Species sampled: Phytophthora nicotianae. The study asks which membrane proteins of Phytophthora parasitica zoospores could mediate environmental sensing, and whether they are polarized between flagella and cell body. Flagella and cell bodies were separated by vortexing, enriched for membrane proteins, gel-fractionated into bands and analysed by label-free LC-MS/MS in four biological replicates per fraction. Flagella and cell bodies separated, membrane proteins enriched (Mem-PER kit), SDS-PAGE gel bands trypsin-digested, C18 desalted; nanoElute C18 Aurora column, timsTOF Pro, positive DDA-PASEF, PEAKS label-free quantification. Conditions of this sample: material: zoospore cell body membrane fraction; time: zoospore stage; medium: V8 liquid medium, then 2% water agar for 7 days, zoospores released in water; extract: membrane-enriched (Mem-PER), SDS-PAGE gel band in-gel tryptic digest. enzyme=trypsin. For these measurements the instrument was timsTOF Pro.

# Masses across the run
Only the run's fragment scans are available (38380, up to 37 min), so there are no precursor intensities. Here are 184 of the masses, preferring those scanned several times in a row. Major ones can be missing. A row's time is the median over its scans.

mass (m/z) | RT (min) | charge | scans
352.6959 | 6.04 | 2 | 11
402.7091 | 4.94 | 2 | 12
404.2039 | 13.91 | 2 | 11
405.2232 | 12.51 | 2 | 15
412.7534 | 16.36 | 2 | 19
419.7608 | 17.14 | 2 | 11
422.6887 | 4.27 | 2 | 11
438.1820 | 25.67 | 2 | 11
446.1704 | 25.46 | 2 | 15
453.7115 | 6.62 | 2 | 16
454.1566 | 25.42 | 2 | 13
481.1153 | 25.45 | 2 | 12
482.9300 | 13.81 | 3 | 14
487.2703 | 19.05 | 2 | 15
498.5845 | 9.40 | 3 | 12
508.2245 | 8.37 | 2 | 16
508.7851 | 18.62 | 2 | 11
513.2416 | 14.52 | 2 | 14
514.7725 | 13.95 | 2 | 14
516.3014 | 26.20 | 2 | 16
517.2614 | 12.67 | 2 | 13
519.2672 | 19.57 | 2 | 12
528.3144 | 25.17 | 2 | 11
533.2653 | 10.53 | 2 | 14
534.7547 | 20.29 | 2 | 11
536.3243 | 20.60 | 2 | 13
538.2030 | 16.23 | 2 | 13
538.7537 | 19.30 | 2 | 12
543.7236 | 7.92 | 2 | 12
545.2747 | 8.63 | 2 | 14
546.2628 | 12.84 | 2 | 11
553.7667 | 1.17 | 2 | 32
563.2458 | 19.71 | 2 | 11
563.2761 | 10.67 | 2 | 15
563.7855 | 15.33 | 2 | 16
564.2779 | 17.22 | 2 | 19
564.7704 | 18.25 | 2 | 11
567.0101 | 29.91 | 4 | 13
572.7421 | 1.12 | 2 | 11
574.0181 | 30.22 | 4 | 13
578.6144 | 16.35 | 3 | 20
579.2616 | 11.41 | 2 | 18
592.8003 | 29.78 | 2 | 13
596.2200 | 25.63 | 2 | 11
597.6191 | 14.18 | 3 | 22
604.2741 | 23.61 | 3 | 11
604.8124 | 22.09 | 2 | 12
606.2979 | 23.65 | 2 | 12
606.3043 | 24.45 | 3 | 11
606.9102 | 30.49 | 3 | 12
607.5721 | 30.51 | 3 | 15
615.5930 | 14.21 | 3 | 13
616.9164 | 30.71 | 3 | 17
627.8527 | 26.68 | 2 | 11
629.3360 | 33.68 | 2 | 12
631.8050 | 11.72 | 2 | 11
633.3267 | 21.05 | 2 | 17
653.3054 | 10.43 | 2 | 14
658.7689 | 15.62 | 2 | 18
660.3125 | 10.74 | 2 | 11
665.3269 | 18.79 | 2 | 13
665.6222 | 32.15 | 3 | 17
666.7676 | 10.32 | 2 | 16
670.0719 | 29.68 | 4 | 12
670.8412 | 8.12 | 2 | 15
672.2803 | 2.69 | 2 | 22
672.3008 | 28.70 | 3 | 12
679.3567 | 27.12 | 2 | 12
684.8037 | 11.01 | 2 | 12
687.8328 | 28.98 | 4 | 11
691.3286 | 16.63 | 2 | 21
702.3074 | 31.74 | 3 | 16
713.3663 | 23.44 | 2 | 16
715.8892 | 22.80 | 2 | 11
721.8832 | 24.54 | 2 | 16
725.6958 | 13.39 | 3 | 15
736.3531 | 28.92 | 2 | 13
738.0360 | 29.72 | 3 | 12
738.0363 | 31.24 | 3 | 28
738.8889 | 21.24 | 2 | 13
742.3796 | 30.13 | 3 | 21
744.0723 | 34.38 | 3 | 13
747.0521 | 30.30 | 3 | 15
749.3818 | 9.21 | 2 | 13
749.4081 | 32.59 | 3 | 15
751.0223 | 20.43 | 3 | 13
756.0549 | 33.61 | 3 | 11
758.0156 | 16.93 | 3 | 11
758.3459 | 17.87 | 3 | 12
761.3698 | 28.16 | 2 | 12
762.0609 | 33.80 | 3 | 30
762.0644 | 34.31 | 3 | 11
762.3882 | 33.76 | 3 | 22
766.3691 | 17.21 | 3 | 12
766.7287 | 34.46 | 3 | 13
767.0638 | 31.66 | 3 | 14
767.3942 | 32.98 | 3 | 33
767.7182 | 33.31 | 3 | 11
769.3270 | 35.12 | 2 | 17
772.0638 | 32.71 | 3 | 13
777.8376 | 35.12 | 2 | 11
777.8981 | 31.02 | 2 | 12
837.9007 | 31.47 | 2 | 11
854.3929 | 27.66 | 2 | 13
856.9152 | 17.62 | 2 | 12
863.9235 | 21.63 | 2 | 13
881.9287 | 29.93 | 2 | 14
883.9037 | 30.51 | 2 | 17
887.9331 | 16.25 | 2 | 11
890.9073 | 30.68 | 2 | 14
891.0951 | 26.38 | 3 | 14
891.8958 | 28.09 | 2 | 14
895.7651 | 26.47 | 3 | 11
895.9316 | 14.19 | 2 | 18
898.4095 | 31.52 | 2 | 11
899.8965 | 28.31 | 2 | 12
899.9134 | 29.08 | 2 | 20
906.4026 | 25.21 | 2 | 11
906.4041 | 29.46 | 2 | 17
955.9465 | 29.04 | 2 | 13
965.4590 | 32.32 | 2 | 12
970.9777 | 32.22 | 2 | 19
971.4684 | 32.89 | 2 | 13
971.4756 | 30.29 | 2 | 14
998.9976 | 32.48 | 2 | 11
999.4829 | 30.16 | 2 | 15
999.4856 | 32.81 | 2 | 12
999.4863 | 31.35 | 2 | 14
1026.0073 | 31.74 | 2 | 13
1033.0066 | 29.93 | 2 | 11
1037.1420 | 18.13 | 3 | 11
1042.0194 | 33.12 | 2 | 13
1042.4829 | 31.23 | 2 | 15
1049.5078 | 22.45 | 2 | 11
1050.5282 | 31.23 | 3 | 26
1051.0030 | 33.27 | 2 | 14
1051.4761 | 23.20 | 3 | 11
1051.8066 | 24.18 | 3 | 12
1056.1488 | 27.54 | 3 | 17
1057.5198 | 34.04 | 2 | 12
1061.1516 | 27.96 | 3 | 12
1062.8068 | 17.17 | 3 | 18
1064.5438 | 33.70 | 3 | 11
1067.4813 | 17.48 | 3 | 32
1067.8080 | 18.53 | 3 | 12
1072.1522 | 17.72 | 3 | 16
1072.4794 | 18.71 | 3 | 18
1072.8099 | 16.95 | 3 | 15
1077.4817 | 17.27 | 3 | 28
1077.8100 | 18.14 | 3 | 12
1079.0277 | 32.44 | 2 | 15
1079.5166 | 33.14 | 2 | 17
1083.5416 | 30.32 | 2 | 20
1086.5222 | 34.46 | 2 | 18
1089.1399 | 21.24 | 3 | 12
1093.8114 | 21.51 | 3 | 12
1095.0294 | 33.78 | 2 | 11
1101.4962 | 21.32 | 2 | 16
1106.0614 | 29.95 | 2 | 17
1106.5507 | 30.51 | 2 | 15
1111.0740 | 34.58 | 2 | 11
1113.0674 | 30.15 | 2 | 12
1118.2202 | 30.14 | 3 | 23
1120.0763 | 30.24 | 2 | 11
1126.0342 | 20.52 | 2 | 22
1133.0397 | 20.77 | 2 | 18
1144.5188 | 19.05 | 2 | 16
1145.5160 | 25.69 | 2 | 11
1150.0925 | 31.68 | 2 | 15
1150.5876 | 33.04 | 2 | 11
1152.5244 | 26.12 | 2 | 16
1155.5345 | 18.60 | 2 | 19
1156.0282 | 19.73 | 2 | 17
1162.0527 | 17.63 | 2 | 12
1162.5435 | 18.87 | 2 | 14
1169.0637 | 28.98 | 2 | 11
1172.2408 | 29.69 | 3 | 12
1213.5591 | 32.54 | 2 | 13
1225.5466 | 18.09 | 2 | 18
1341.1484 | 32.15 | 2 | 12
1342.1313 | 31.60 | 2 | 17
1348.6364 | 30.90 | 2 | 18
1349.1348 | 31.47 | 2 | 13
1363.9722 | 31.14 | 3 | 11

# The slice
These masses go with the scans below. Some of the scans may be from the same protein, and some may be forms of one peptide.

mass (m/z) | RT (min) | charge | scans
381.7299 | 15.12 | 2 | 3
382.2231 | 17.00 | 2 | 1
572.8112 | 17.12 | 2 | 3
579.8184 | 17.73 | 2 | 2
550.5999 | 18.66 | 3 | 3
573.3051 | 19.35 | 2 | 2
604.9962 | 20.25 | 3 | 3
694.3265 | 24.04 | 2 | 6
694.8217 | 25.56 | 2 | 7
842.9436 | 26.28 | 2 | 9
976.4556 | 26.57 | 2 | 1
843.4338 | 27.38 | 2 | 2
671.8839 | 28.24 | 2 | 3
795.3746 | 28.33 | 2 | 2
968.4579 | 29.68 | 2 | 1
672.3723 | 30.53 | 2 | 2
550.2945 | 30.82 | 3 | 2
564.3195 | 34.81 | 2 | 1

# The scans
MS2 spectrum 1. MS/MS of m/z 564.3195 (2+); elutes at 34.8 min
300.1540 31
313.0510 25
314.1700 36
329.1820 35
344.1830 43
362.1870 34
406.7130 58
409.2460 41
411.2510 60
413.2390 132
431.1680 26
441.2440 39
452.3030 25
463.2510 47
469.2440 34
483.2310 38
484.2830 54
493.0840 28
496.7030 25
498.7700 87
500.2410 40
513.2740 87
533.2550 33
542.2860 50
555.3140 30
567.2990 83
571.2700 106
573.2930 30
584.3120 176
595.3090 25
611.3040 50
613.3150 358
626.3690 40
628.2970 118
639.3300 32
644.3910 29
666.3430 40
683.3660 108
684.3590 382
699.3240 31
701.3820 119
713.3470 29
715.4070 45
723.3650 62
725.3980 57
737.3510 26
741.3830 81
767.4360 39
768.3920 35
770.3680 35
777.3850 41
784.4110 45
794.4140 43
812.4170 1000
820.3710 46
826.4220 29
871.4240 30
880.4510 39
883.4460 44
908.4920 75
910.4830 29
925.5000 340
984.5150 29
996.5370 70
Call: LAEVEAAQLAL (confident)
Protein: Cation-transporting P-type ATPase N-terminal domain-containing protein (L916_05273, W2JFA5)
Fragment assignments:
* 300.1540 = int(AEV)
* 314.1700 = b3
* 413.2390 = b4
* 542.2860 = b5
* 555.3140 = p-H2O 2+
* 595.3090 = b6-H2O
* 613.3150 = b6
* 666.3430 = b7-H2O
* 684.3590 = b7
* 715.4070 = y7
* 794.4140 = b8-H2O
* 812.4170 = b8
* 925.5000 = b9
* 996.5370 = b10

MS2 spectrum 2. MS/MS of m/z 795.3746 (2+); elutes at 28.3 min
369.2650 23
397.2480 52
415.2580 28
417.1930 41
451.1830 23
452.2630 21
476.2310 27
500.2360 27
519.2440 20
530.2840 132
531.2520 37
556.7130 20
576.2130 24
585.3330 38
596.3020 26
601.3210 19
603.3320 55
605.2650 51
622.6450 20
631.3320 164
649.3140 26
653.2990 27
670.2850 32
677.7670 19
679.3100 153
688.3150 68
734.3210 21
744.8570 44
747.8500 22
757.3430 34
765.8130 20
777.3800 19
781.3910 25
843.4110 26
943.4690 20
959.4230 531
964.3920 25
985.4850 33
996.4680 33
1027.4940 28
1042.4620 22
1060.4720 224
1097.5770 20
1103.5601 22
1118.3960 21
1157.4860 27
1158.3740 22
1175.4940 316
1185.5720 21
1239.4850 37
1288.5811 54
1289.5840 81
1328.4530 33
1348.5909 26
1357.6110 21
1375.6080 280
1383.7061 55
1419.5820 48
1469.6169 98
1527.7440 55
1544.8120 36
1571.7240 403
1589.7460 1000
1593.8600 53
Call: TISLDTPQEEWDR (confident)
Protein: Cation-transporting P-type ATPase N-terminal domain-containing protein (L916_05273, W2JFA5)
Fragment assignments:
* 397.2480 = b4-H2O
* 415.2580 = b4
* 476.2310 = y3
* 530.2840 = b5
* 605.2650 = y4
* 631.3320 = b6
* 670.2850 = int(PQEEW)
* 679.3100 = y11-H2O 2+
* 688.3150 = y11 2+
* 734.3210 = y5
* 744.8570 = y12 2+
* 959.4230 = y7
* 985.4850 = b9
* 1042.4620 = y8-H2O
* 1060.4720 = y8
* 1157.4860 = y9-H2O
* 1175.4940 = y9
* 1288.5811 = y10
* 1289.5840 = y10 isotope
* 1357.6110 = y11-H2O
* 1375.6080 = y11
* 1589.7460 = p

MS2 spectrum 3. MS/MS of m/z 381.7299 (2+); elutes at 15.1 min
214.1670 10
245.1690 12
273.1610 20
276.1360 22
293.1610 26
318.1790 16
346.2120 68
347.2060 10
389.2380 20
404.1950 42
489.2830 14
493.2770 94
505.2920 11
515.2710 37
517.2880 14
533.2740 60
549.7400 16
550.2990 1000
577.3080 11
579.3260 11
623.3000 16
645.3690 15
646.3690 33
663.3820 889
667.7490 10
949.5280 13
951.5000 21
Call: VLGFAQK (confident)
Protein: Cation-transporting P-type ATPase N-terminal domain-containing protein (L916_05273, W2JFA5)
Fragment assignments:
* 276.1360 = int(GFA)
* 318.1790 = int(LGF)
* 346.2120 = y3
* 404.1950 = int(GFAQ)
* 493.2770 = y4
* 533.2740 = y5-NH3
* 550.2990 = y5
* 663.3820 = y6

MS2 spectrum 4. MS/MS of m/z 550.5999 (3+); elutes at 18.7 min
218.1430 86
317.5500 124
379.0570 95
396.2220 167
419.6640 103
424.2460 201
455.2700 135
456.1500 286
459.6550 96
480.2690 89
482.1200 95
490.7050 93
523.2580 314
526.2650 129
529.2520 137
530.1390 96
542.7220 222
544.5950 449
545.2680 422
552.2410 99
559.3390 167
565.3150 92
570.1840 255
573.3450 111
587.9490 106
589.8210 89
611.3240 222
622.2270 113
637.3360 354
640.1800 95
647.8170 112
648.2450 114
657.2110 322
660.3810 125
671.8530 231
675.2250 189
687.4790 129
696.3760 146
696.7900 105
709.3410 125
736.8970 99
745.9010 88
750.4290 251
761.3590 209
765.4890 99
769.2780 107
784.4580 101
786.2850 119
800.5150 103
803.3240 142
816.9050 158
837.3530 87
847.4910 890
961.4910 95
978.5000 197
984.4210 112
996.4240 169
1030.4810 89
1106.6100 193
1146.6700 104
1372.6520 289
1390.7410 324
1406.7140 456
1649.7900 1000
Call: QDNDDSKPLLMVM(ox)K (tentative); QDNDDSKPLLM(ox)VMK (doubtful)
Protein: Cation-transporting P-type ATPase N-terminal domain-containing protein (L916_05273, W2JFA5)
Fragment assignments under the best match:
* 424.2460 = y7 2+
* 455.2700 = int(PLLM)
* 544.5950 = p-H2O 3+
* 570.1840 = b5-H2O
* 573.3450 = y5-CH4SO
* 637.3360 = y5
* 657.2110 = b6-H2O
* 675.2250 = b6
* 750.4290 = y6
* 786.2850 = b7-NH3
* 803.3240 = b7
* 847.4910 = y7
* 996.4240 = b9-NH3
* 1406.7140 = y12
* 1649.7900 = p

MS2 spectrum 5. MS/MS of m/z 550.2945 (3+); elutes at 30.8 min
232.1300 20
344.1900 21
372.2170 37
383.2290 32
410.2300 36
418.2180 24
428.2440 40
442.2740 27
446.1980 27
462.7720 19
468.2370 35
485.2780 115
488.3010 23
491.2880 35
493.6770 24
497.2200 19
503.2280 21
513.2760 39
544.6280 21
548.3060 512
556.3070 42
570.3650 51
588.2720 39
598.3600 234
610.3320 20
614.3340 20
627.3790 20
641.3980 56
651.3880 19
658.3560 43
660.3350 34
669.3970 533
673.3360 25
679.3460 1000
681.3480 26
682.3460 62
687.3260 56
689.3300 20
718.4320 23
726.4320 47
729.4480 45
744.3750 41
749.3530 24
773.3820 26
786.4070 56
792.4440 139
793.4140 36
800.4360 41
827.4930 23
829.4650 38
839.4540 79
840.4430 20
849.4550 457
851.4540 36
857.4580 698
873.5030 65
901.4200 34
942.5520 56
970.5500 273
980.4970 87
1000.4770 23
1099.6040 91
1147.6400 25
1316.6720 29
Call: KADIGIAMGIMGSAVSK (confident)
Protein: Cation-transporting P-type ATPase N-terminal domain-containing protein (L916_05273, W2JFA5)
Fragment assignments:
* 428.2440 = b4
* 485.2780 = b5
* 491.2880 = y5
* 544.6280 = p-NH3 3+
* 548.3060 = y6
* 570.3650 = a6
* 598.3600 = b6
* 641.3980 = a7
* 651.3880 = b7-H2O
* 669.3970 = b7
* 679.3460 = y7
* 792.4440 = y8
* 800.4360 = b8
* 829.4650 = a9
* 839.4540 = b9-H2O
* 840.4430 = b9-NH3
* 849.4550 = y9
* 857.4580 = b9
* 942.5520 = a10
* 970.5500 = b10
* 980.4970 = y10
* 1316.6720 = b14

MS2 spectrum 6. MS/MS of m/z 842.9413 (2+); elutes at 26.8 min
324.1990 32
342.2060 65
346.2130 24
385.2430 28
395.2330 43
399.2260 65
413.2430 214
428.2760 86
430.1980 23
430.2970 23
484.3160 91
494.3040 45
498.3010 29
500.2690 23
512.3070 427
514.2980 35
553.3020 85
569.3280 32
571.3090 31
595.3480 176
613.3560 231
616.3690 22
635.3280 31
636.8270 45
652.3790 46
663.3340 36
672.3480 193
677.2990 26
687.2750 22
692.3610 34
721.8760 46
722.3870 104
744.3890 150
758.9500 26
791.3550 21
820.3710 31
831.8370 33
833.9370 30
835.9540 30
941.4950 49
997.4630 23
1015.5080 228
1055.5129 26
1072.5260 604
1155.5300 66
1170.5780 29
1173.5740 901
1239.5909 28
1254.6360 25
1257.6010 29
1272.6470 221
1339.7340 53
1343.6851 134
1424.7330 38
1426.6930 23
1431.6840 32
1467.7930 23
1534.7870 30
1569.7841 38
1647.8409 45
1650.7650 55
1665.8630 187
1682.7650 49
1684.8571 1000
Call: EIVAVTGDGVNDSPALK (confident)
Protein: Cation-transporting P-type ATPase N-terminal domain-containing protein (L916_05273, W2JFA5)
Fragment assignments:
* 342.2060 = b3
* 385.2430 = a4
* 395.2330 = b4-H2O
* 413.2430 = b4
* 484.3160 = a5
* 494.3040 = b5-H2O
* 498.3010 = y5-NH3
* 512.3070 = b5
* 595.3480 = b6-H2O
* 613.3560 = b6
* 636.8270 = y13 2+
* 652.3790 = b7-H2O
* 663.3340 = y14-H2O 2+
* 672.3480 = y14 2+
* 721.8760 = y15 2+
* 744.3890 = y7
* 833.9370 = p-H2O 2+
* 941.4950 = b10
* 1015.5080 = y10
* 1055.5129 = y11-NH3
* 1072.5260 = y11
* 1170.5780 = b12
* 1173.5740 = y12
* 1239.5909 = b13-H2O
* 1254.6360 = y13-H2O
* 1257.6010 = b13
* 1272.6470 = y13
* 1343.6851 = y14
* 1424.7330 = y15-H2O

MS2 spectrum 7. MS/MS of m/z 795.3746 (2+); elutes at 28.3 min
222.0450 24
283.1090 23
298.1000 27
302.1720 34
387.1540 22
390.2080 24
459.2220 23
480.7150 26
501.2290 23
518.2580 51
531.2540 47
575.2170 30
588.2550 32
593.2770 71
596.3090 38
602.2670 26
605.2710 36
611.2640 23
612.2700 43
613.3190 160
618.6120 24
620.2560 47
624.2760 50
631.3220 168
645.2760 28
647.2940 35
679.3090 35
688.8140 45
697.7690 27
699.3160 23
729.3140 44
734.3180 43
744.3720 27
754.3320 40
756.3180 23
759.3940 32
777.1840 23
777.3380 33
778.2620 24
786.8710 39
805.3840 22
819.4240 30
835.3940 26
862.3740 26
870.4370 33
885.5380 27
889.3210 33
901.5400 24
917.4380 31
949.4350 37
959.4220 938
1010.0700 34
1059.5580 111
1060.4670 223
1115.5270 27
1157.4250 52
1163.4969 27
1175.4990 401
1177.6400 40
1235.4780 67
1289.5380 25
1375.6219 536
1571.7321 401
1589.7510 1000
The same precursor as scan 2 and at about the same time. Recurring here: scan 2's y4, y5, y7, y8, y9 and y11.
Call: TISLDTPQEEWDR (confident)
Protein: Cation-transporting P-type ATPase N-terminal domain-containing protein (L916_05273, W2JFA5)
Fragment assignments:
* 302.1720 = b3
* 387.1540 = int(QEE)
* 588.2550 = y9 2+
* 605.2710 = y4
* 613.3190 = b6-H2O
* 679.3090 = y11-H2O 2+
* 734.3180 = y5
* 786.8710 = p-NH3 2+
* 862.3740 = y6
* 959.4220 = y7
* 1060.4670 = y8
* 1175.4990 = y9
* 1375.6219 = y11
* 1589.7510 = p

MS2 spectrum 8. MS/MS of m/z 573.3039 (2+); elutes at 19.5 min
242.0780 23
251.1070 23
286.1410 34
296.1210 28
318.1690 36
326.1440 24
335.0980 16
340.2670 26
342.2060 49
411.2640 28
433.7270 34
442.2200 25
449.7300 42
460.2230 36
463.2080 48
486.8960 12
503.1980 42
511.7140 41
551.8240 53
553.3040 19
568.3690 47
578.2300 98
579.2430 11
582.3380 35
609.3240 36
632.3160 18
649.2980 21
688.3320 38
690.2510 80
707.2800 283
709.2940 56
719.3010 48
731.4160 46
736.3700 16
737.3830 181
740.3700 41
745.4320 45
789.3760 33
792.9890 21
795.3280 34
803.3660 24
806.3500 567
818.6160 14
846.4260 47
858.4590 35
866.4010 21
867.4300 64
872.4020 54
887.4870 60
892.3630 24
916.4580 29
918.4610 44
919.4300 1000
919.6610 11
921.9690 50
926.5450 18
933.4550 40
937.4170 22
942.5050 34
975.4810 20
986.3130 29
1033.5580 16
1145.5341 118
Call: LIIVEN(deam)C(cam)QR (fairly confident); LIIVENC(cam)Q(deam)R (doubtful)
Protein: Cation-transporting P-type ATPase N-terminal domain-containing protein (L916_05273, W2JFA5)
Fragment assignments under the best match:
* 460.2230 = y7 2+
* 463.2080 = y3
* 568.3690 = b5
* 578.2300 = y4
* 690.2510 = y5-NH3
* 707.2800 = y5
* 806.3500 = y6
* 919.4300 = y7

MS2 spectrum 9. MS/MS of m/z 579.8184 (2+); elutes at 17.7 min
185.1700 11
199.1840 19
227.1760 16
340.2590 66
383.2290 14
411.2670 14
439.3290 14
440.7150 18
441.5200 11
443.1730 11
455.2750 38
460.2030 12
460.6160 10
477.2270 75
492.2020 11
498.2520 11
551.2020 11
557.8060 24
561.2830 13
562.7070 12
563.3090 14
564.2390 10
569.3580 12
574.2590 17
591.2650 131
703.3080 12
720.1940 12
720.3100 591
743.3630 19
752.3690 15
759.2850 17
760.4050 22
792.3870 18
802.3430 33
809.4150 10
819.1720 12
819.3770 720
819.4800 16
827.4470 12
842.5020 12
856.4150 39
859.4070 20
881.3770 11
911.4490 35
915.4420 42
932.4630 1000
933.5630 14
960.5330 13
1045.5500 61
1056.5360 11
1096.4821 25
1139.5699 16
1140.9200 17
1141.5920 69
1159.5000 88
Against scan 8, the neutral mass is about 13.03 Da heavier. Shifted by that mass: that scan's y4 to 591.2650, y5 to 720.3100, y6 to 819.3770, y7 to 932.4630.
Call: LIIVENC(pam)QR (leaning)
Protein: Cation-transporting P-type ATPase N-terminal domain-containing protein (L916_05273, W2JFA5), if the peptide is right
Fragment assignments:
* 199.1840 = a2
* 227.1760 = b2
* 340.2590 = b3
* 439.3290 = b4
* 460.2030 = y3-NH3
* 477.2270 = y3
* 591.2650 = y4
* 720.3100 = y5
* 802.3430 = y6-NH3
* 819.3770 = y6
* 915.4420 = y7-NH3
* 932.4630 = y7
* 1045.5500 = y8

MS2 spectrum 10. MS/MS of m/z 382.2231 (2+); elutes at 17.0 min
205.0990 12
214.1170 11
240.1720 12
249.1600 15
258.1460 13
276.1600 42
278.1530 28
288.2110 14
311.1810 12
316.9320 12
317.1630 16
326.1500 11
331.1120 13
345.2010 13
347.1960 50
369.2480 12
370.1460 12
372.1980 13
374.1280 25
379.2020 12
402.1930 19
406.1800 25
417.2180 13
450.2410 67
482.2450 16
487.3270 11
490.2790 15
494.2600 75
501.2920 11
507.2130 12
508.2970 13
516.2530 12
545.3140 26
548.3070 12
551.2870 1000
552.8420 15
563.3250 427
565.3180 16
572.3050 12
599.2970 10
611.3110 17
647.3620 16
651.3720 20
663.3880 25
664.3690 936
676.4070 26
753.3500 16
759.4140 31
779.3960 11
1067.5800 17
Relative to scan 3, this peptide measures about 0.99 Da heavier. Shifted by that mass: that scan's y3 to 347.1960, y4 to 494.2600, y5 to 551.2870, y6 to 664.3690.
Call: VLGFAQ(deam)K (confident)
Protein: Cation-transporting P-type ATPase N-terminal domain-containing protein (L916_05273, W2JFA5)
Fragment assignments:
* 205.0990 = int(GF)
* 258.1460 = y2-H2O
* 276.1600 = y2
* 347.1960 = y3
* 494.2600 = y4
* 551.2870 = y5
* 664.3690 = y6

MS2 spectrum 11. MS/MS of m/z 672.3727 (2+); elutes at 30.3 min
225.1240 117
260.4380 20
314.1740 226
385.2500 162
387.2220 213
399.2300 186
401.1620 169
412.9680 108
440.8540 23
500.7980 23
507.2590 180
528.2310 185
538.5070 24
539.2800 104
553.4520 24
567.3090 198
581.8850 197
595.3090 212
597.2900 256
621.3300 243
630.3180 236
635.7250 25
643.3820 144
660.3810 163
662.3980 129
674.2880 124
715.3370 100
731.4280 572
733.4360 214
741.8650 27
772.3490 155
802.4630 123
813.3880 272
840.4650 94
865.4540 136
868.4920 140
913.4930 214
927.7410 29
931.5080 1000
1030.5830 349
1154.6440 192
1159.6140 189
Call: LAEVEAAQ(deam)LALSK (fairly confident)
Protein: Cation-transporting P-type ATPase N-terminal domain-containing protein (L916_05273, W2JFA5)
Fragment assignments:
* 314.1740 = b3
* 401.1620 = int(EAAQ(deam))
* 595.3090 = b6-H2O
* 660.3810 = y6
* 731.4280 = y7
* 802.4630 = y8
* 813.3880 = b8
* 913.4930 = y9-H2O
* 931.5080 = y9
* 1030.5830 = y10
* 1159.6140 = y11

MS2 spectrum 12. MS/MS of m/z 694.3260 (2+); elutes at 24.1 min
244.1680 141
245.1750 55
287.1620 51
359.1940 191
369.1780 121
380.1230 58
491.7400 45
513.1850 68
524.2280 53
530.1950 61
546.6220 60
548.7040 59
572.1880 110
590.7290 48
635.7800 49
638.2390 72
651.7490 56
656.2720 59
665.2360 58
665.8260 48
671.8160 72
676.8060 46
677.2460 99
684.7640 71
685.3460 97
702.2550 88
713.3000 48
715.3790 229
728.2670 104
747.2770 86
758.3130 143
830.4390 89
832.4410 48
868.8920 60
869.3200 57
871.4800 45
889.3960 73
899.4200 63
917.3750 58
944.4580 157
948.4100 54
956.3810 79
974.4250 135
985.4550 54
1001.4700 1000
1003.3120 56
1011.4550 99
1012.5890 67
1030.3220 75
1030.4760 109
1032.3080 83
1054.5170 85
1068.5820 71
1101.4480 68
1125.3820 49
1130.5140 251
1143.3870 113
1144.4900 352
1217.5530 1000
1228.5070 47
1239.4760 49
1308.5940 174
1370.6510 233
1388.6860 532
Call: GLSEGDNGWIDPK (confident)
Protein: Cation-transporting P-type ATPase N-terminal domain-containing protein (L916_05273, W2JFA5)
Fragment assignments:
* 244.1680 = y2
* 359.1940 = y3
* 369.1780 = b4-H2O
* 665.8260 = y12 2+
* 715.3790 = y6
* 944.4580 = y8
* 1001.4700 = y9
* 1011.4550 = b10-H2O
* 1130.5140 = y10
* 1144.4900 = b11
* 1217.5530 = y11

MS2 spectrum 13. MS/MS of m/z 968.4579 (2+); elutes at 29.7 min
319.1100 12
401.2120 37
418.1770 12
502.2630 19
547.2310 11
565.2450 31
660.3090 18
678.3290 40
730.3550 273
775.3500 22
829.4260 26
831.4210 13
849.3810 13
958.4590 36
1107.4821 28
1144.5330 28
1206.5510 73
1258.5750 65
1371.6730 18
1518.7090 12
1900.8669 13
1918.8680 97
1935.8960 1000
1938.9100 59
Call: C(cam)GTVFINGEEVPMTPER (confident)
Protein: Cation-transporting P-type ATPase N-terminal domain-containing protein (L916_05273, W2JFA5)
Fragment assignments:
* 319.1100 = b3
* 401.2120 = y3
* 418.1770 = b4
* 502.2630 = y4
* 547.2310 = b5-H2O
* 565.2450 = b5
* 660.3090 = b6-H2O
* 678.3290 = b6
* 730.3550 = y6
* 775.3500 = b7-NH3
* 829.4260 = y7
* 958.4590 = y8
* 1107.4821 = b10
* 1144.5330 = y10
* 1206.5510 = b11
* 1258.5750 = y11
* 1371.6730 = y12
* 1518.7090 = y13
* 1935.8960 = p

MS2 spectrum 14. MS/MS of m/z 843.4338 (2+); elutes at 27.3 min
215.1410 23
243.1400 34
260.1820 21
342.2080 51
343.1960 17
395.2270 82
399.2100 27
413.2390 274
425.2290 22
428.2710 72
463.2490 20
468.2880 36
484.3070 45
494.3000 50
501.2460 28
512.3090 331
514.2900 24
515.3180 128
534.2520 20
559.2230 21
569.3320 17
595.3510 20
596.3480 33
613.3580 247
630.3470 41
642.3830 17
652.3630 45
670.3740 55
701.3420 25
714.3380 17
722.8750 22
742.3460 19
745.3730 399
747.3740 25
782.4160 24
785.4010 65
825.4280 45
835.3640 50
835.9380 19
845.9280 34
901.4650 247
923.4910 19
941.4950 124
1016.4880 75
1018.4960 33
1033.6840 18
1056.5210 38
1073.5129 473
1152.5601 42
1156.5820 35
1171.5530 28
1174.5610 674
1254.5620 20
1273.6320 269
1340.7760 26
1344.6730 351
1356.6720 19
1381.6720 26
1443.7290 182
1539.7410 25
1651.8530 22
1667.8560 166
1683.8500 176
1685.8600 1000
Against scan 6, the neutral mass is about 0.99 Da heavier. The peaks in common include scan 6's b3, b4, b5, b6 and b10. Moved by the same mass: that scan's b12 to 1171.5530, y7 to 745.3730, y10 to 1016.4880, y11 to 1073.5129, y12 to 1174.5610.
Call: EIVAVTGDGVN(deam)DSPALK (confident)
Protein: Cation-transporting P-type ATPase N-terminal domain-containing protein (L916_05273, W2JFA5)
Fragment assignments:
* 215.1410 = a2
* 342.2080 = b3
* 395.2270 = b4-H2O
* 413.2390 = b4
* 494.3000 = b5-H2O
* 512.3090 = b5
* 515.3180 = y5
* 595.3510 = b6-H2O
* 613.3580 = b6
* 630.3470 = y6
* 642.3830 = a7
* 652.3630 = b7-H2O
* 670.3740 = b7
* 745.3730 = y7
* 785.4010 = b8
* 901.4650 = y9
* 923.4910 = b10-H2O
* 941.4950 = b10
* 1016.4880 = y10
* 1056.5210 = b11
* 1073.5129 = y11
* 1171.5530 = b12
* 1174.5610 = y12
* 1273.6320 = y13
* 1344.6730 = y14
* 1443.7290 = y15
* 1539.7410 = b16
* 1685.8600 = p

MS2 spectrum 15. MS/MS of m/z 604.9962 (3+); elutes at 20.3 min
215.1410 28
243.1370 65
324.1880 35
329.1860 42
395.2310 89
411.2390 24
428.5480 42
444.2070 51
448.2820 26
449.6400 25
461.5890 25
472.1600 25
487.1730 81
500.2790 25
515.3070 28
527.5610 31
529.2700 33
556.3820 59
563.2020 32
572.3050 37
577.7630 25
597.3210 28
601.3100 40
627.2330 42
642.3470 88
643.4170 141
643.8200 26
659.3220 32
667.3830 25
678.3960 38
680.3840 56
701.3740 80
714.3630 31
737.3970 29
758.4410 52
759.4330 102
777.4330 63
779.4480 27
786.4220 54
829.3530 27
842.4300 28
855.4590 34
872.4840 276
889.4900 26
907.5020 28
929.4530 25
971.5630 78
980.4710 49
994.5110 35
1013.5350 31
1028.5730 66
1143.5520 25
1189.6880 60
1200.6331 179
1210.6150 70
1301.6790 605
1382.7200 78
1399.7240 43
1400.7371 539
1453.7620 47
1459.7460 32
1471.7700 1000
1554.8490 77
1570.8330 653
Relative to scan 6, the neutral mass is about 128.10 Da heavier. Moved by the same mass: that scan's y7 to 872.4840 (y8 here), y11 to 1200.6331 (y12 here), y12 to 1301.6790 (y13 here), y13 to 1400.7371 (y14 here), y14 to 1471.7700 (y15 here).
Call: EIVAVTGDGVNDSPALKK (confident)
Protein: Cation-transporting P-type ATPase N-terminal domain-containing protein (L916_05273, W2JFA5)
Fragment assignments:
* 215.1410 = a2
* 243.1370 = b2
* 324.1880 = b3-H2O
* 395.2310 = b4-H2O
* 556.3820 = y5
* 572.3050 = y11 2+
* 643.4170 = y6
* 758.4410 = y7
* 842.4300 = b9
* 855.4590 = y8-NH3
* 872.4840 = y8
* 971.5630 = y9
* 1028.5730 = y10
* 1200.6331 = y12
* 1301.6790 = y13
* 1382.7200 = y14-H2O
* 1400.7371 = y14
* 1453.7620 = y15-H2O
* 1471.7700 = y15
* 1570.8330 = y16

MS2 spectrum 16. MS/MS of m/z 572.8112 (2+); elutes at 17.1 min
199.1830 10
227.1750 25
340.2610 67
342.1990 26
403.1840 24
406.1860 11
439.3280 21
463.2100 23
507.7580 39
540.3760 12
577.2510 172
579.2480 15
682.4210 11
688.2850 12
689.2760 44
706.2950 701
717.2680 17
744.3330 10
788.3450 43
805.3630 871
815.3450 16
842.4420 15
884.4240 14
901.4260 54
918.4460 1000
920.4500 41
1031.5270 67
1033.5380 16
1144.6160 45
Compared with scan 8, the neutral mass is about 0.99 Da lighter. The peaks in common include that scan's y3. Moved by the same mass: that scan's y4 to 577.2510, y5 to 706.2950, y6 to 805.3630, y7 to 918.4460.
Call: LIIVENC(cam)QR (confident)
Protein: Cation-transporting P-type ATPase N-terminal domain-containing protein (L916_05273, W2JFA5)
Fragment assignments:
* 199.1830 = a2
* 227.1750 = b2
* 340.2610 = b3
* 403.1840 = y6 2+
* 439.3280 = b4
* 463.2100 = y3
* 507.7580 = y8-NH3 2+
* 577.2510 = y4
* 682.4210 = b6
* 688.2850 = y5-H2O
* 689.2760 = y5-NH3
* 706.2950 = y5
* 788.3450 = y6-NH3
* 805.3630 = y6
* 842.4420 = b7
* 901.4260 = y7-NH3
* 918.4460 = y7
* 1031.5270 = y8
* 1144.6160 = p

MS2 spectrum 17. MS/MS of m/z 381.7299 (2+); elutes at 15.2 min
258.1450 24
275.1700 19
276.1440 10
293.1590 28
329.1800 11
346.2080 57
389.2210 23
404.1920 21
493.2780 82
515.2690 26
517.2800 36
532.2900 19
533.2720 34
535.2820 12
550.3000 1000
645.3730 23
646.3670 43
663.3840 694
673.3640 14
Same precursor as scan 3 and at about the same time. Recurring here: that scan's y3, y4, y5 and y6.
Call: VLGFAQK (confident)
Protein: Cation-transporting P-type ATPase N-terminal domain-containing protein (L916_05273, W2JFA5)
Fragment assignments:
* 258.1450 = y2-NH3
* 275.1700 = y2
* 329.1800 = y3-NH3
* 346.2080 = y3
* 389.2210 = int(LGFA)
* 404.1920 = int(GFAQ)
* 493.2780 = y4
* 533.2720 = y5-NH3
* 550.3000 = y5
* 663.3840 = y6

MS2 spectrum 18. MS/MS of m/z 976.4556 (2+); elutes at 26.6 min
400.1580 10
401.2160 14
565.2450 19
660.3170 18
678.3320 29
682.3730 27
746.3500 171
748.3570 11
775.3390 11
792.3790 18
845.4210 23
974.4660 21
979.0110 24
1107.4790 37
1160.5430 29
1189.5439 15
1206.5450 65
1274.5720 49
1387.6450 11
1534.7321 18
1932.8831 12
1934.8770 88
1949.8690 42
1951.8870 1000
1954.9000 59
Compared with scan 13, the neutral mass is about 16.00 Da heavier. Shared peaks include scan 13's b5, b6, b10, b11 and y3. Moved by the same mass: that scan's y6 to 746.3500, y7 to 845.4210, y8 to 974.4660, y10 to 1160.5430, y11 to 1274.5720.
Call: C(cam)GTVFINGEEVPM(ox)TPER (confident)
Protein: Cation-transporting P-type ATPase N-terminal domain-containing protein (L916_05273, W2JFA5)
Fragment assignments:
* 400.1580 = b4-H2O
* 401.2160 = y3
* 565.2450 = b5
* 660.3170 = b6-H2O
* 678.3320 = b6
* 746.3500 = y6
* 775.3390 = b7-NH3
* 792.3790 = b7
* 845.4210 = y7
* 974.4660 = y8
* 1107.4790 = b10
* 1160.5430 = y10
* 1206.5450 = b11
* 1274.5720 = y11
* 1387.6450 = y12
* 1534.7321 = y13
* 1951.8870 = p

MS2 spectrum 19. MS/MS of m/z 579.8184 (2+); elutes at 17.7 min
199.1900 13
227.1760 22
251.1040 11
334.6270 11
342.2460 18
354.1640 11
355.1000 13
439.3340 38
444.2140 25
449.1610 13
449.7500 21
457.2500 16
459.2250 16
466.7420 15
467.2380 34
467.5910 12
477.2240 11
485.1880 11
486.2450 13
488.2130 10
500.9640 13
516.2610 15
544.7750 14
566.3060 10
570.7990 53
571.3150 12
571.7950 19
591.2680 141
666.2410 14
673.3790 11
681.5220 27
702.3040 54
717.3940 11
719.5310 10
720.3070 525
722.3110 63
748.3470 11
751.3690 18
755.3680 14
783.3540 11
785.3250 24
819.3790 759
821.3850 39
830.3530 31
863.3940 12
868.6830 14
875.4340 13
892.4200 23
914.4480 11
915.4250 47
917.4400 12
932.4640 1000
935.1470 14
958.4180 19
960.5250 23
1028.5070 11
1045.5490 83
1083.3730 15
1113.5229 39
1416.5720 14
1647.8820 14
Against scan 16, this peptide measures about 14.01 Da heavier. Shared peaks include that scan's b2. Shifted by that mass: that scan's y3 to 477.2240, y4 to 591.2680, y5 to 720.3070, y6 to 819.3790, y7 to 932.4640.
Call: LIIVENC(pam)QR (leaning)
Protein: Cation-transporting P-type ATPase N-terminal domain-containing protein (L916_05273, W2JFA5), if the peptide is right
Fragment assignments:
* 227.1760 = b2
* 477.2240 = y3
* 591.2680 = y4
* 702.3040 = y5-H2O
* 720.3070 = y5
* 819.3790 = y6
* 914.4480 = y7-H2O
* 932.4640 = y7
* 1045.5490 = y8

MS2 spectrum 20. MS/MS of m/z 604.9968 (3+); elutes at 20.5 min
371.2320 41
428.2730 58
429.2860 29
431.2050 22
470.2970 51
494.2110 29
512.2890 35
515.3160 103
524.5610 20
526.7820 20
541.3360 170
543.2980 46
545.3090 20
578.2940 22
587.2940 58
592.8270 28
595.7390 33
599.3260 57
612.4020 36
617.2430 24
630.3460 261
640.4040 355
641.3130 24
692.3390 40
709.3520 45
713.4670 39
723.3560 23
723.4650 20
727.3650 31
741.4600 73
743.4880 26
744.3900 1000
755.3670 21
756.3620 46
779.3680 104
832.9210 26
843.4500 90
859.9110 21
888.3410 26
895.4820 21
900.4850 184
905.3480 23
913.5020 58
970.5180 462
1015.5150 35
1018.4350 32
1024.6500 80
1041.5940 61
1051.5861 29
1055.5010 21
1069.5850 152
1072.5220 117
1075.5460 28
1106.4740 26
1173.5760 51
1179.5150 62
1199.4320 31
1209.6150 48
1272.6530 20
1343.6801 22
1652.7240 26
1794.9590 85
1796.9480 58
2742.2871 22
Compared with scan 6, the neutral mass is about 128.10 Da heavier. Recurring here: that scan's y7, y10, y11, y12, y13 and y14. Moved by the same mass: scan 6's b3 to 470.2970 (b4 here), b4 to 541.3360 (b5 here), b5 to 640.4040 (b6 here), b6 to 741.4600 (b7 here), b10 to 1069.5850 (b11 here).
Call: KEIVAVTGDGVNDSPALK (confident)
Protein: Cation-transporting P-type ATPase N-terminal domain-containing protein (L916_05273, W2JFA5)
Fragment assignments:
* 371.2320 = b3
* 470.2970 = b4
* 515.3160 = y5
* 526.7820 = b11-NH3 2+
* 541.3360 = b5
* 578.2940 = y12-H2O 2+
* 587.2940 = y12 2+
* 599.3260 = p-NH3 3+
* 630.3460 = y6
* 640.4040 = b6
* 641.3130 = b13-NH3 2+
* 727.3650 = y7-NH3
* 741.4600 = b7
* 744.3900 = y7
* 843.4500 = y8
* 895.4820 = b9-H2O
* 900.4850 = y9
* 913.5020 = b9
* 970.5180 = b10
* 1015.5150 = y10
* 1041.5940 = a11
* 1051.5861 = b11-H2O
* 1055.5010 = y11-NH3
* 1069.5850 = b11
* 1072.5220 = y11
* 1173.5760 = y12
* 1272.6530 = y13
* 1343.6801 = y14

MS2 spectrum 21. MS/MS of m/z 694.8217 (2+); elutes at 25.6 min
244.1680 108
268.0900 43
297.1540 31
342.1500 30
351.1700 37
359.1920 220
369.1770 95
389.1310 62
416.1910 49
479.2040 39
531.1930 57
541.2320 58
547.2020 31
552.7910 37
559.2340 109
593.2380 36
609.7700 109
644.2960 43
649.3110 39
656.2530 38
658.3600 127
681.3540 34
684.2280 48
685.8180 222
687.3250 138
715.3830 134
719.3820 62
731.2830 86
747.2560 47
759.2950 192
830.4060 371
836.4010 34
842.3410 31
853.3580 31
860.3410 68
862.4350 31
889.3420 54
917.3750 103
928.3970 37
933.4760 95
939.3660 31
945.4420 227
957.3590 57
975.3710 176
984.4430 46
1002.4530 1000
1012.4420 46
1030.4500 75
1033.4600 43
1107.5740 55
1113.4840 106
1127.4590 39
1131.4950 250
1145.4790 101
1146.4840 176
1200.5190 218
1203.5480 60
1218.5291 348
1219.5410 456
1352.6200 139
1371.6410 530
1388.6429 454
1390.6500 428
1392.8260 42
Compared with scan 12, the neutral mass is about 0.99 Da heavier. Shared peaks include scan 12's y2, y3 and y6. Shifted by that mass: scan 12's b11 to 1145.4790, y8 to 945.4420, y9 to 1002.4530, y10 to 1131.4950, y11 to 1218.5291.
Call: GLSEGDN(deam)GWIDPK (confident)
Protein: Cation-transporting P-type ATPase N-terminal domain-containing protein (L916_05273, W2JFA5)
Fragment assignments:
* 244.1680 = y2
* 359.1920 = y3
* 369.1770 = b4-H2O
* 389.1310 = int(SEGD)
* 541.2320 = b6-H2O
* 559.2340 = b6
* 609.7700 = y11 2+
* 656.2530 = b7-H2O
* 658.3600 = y5
* 685.8180 = p-H2O 2+
* 715.3830 = y6
* 731.2830 = b8
* 830.4060 = y7
* 917.3750 = b9
* 928.3970 = y8-NH3
* 945.4420 = y8
* 984.4430 = y9-H2O
* 1002.4530 = y9
* 1012.4420 = b10-H2O
* 1030.4500 = b10
* 1113.4840 = y10-H2O
* 1127.4590 = b11-H2O
* 1131.4950 = y10
* 1145.4790 = b11
* 1200.5190 = y11-H2O
* 1218.5291 = y11
* 1219.5410 = y11 isotope
* 1388.6429 = p

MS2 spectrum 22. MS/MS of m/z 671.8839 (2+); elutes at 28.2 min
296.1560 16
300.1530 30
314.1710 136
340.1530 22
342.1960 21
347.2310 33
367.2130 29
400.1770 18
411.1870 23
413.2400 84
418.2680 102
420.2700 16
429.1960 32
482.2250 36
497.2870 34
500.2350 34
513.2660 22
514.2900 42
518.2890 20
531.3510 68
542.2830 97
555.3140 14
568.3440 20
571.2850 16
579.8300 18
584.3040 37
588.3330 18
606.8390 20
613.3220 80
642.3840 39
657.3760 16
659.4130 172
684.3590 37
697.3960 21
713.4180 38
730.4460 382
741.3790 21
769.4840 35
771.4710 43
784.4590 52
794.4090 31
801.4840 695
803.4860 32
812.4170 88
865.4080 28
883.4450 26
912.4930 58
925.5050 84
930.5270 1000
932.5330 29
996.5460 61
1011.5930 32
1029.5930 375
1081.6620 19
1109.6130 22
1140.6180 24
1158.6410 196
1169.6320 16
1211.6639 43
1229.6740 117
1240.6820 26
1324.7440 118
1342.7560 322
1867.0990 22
Relative to scan 11, the neutral mass is about 0.98 Da lighter. The peaks in common include that scan's b3. Shifted by that mass: scan 11's b8 to 812.4170, y6 to 659.4130, y7 to 730.4460, y8 to 801.4840, y9 to 930.5270.
Call: LAEVEAAQLALSK (confident)
Protein: Cation-transporting P-type ATPase N-terminal domain-containing protein (L916_05273, W2JFA5)
Fragment assignments:
* 296.1560 = b3-H2O
* 314.1710 = b3
* 347.2310 = y3
* 413.2400 = b4
* 418.2680 = y4
* 429.1960 = int(AEVE)
* 514.2900 = a5
* 531.3510 = y5
* 542.2830 = b5
* 579.8300 = y11 2+
* 613.3220 = b6
* 642.3840 = y6-NH3
* 659.4130 = y6
* 684.3590 = b7
* 713.4180 = y7-NH3
* 730.4460 = y7
* 784.4590 = y8-NH3
* 794.4090 = b8-H2O
* 801.4840 = y8
* 812.4170 = b8
* 925.5050 = b9
* 930.5270 = y9
* 996.5460 = b10
* 1011.5930 = y10-H2O
* 1029.5930 = y10
* 1109.6130 = b11
* 1140.6180 = y11-H2O
* 1158.6410 = y11
* 1211.6639 = y12-H2O
* 1229.6740 = y12
* 1342.7560 = p

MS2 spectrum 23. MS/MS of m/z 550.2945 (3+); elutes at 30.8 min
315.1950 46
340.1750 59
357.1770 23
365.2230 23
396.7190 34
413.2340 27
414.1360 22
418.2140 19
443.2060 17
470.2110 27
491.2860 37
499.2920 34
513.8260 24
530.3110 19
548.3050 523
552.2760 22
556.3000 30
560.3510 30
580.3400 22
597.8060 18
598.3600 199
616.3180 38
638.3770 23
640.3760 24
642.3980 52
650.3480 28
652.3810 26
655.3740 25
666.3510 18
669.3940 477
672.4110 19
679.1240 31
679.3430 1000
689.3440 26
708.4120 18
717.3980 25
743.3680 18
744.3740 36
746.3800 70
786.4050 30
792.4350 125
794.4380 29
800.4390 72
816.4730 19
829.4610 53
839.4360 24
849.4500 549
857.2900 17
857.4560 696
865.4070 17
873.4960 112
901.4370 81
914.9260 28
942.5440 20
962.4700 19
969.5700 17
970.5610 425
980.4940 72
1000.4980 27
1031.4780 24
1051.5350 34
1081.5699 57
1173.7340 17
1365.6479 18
Same precursor as scan 5 and at about the same time. The peaks in common include scan 5's b8, b9, y5, y6, y7, y8, y9 and y10.
Call: KADIGIAMGIMGSAVSK (fairly confident)
Protein: Cation-transporting P-type ATPase N-terminal domain-containing protein (L916_05273, W2JFA5)
Fragment assignments:
* 340.1750 = y7 2+
* 357.1770 = int(ADIG)
* 396.7190 = y8 2+
* 491.2860 = y5
* 548.3050 = y6
* 580.3400 = b6-H2O
* 598.3600 = b6
* 669.3940 = b7
* 679.3430 = y7
* 743.3680 = b16-NH3 2+
* 792.4350 = y8
* 800.4390 = b8
* 829.4610 = a9
* 839.4360 = b9-H2O
* 849.4500 = y9
* 857.4560 = b9
* 962.4700 = y10-H2O
* 980.4940 = y10
* 1051.5350 = y11

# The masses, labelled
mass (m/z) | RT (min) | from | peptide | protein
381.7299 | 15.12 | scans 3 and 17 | VLGFAQK | Cation-transporting P-type ATPase N-terminal domain-containing protein (W2JFA5)
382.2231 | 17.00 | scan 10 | VLGFAQ(deam)K | Cation-transporting P-type ATPase N-terminal domain-containing protein (W2JFA5)
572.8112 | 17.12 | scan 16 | LIIVENC(cam)QR | Cation-transporting P-type ATPase N-terminal domain-containing protein (W2JFA5)
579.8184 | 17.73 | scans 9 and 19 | LIIVENC(pam)QR (uncertain) | Cation-transporting P-type ATPase N-terminal domain-containing protein (W2JFA5), if the peptide is right
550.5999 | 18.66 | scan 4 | QDNDDSKPLLMVM(ox)K (site uncertain) | Cation-transporting P-type ATPase N-terminal domain-containing protein (W2JFA5)
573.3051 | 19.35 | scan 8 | LIIVEN(deam)C(cam)QR (site uncertain) | Cation-transporting P-type ATPase N-terminal domain-containing protein (W2JFA5)
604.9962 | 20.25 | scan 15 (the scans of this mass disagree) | EIVAVTGDGVNDSPALKK | Cation-transporting P-type ATPase N-terminal domain-containing protein (W2JFA5)
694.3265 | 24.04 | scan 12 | GLSEGDNGWIDPK | Cation-transporting P-type ATPase N-terminal domain-containing protein (W2JFA5)
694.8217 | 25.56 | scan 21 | GLSEGDN(deam)GWIDPK | Cation-transporting P-type ATPase N-terminal domain-containing protein (W2JFA5)
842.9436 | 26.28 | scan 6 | EIVAVTGDGVNDSPALK | Cation-transporting P-type ATPase N-terminal domain-containing protein (W2JFA5)
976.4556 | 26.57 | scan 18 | C(cam)GTVFINGEEVPM(ox)TPER | Cation-transporting P-type ATPase N-terminal domain-containing protein (W2JFA5)
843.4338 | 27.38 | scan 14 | EIVAVTGDGVN(deam)DSPALK | Cation-transporting P-type ATPase N-terminal domain-containing protein (W2JFA5)
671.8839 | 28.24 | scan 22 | LAEVEAAQLALSK | Cation-transporting P-type ATPase N-terminal domain-containing protein (W2JFA5)
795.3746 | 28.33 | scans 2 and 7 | TISLDTPQEEWDR | Cation-transporting P-type ATPase N-terminal domain-containing protein (W2JFA5)
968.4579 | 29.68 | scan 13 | C(cam)GTVFINGEEVPMTPER | Cation-transporting P-type ATPase N-terminal domain-containing protein (W2JFA5)
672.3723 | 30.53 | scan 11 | LAEVEAAQ(deam)LALSK | Cation-transporting P-type ATPase N-terminal domain-containing protein (W2JFA5)
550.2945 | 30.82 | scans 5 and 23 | KADIGIAMGIMGSAVSK | Cation-transporting P-type ATPase N-terminal domain-containing protein (W2JFA5)
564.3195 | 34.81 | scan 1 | LAEVEAAQLAL | Cation-transporting P-type ATPase N-terminal domain-containing protein (W2JFA5)

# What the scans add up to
- Scans 1, 2, 3, 4, 5, 6, 7, 8, 10, 11, 12, 13, 14, 15, 16, 17, 18, 20, 21, 22 and 23: 12 peptides of Cation-transporting P-type ATPase N-terminal domain-containing protein (L916_05273, W2JFA5). These scans cover residues 528-541, 551-580, 585-591, 701-713, 724-736, 754-762 and 764-798 of its 1343 residues. Scans 9 and 19 may belong here too.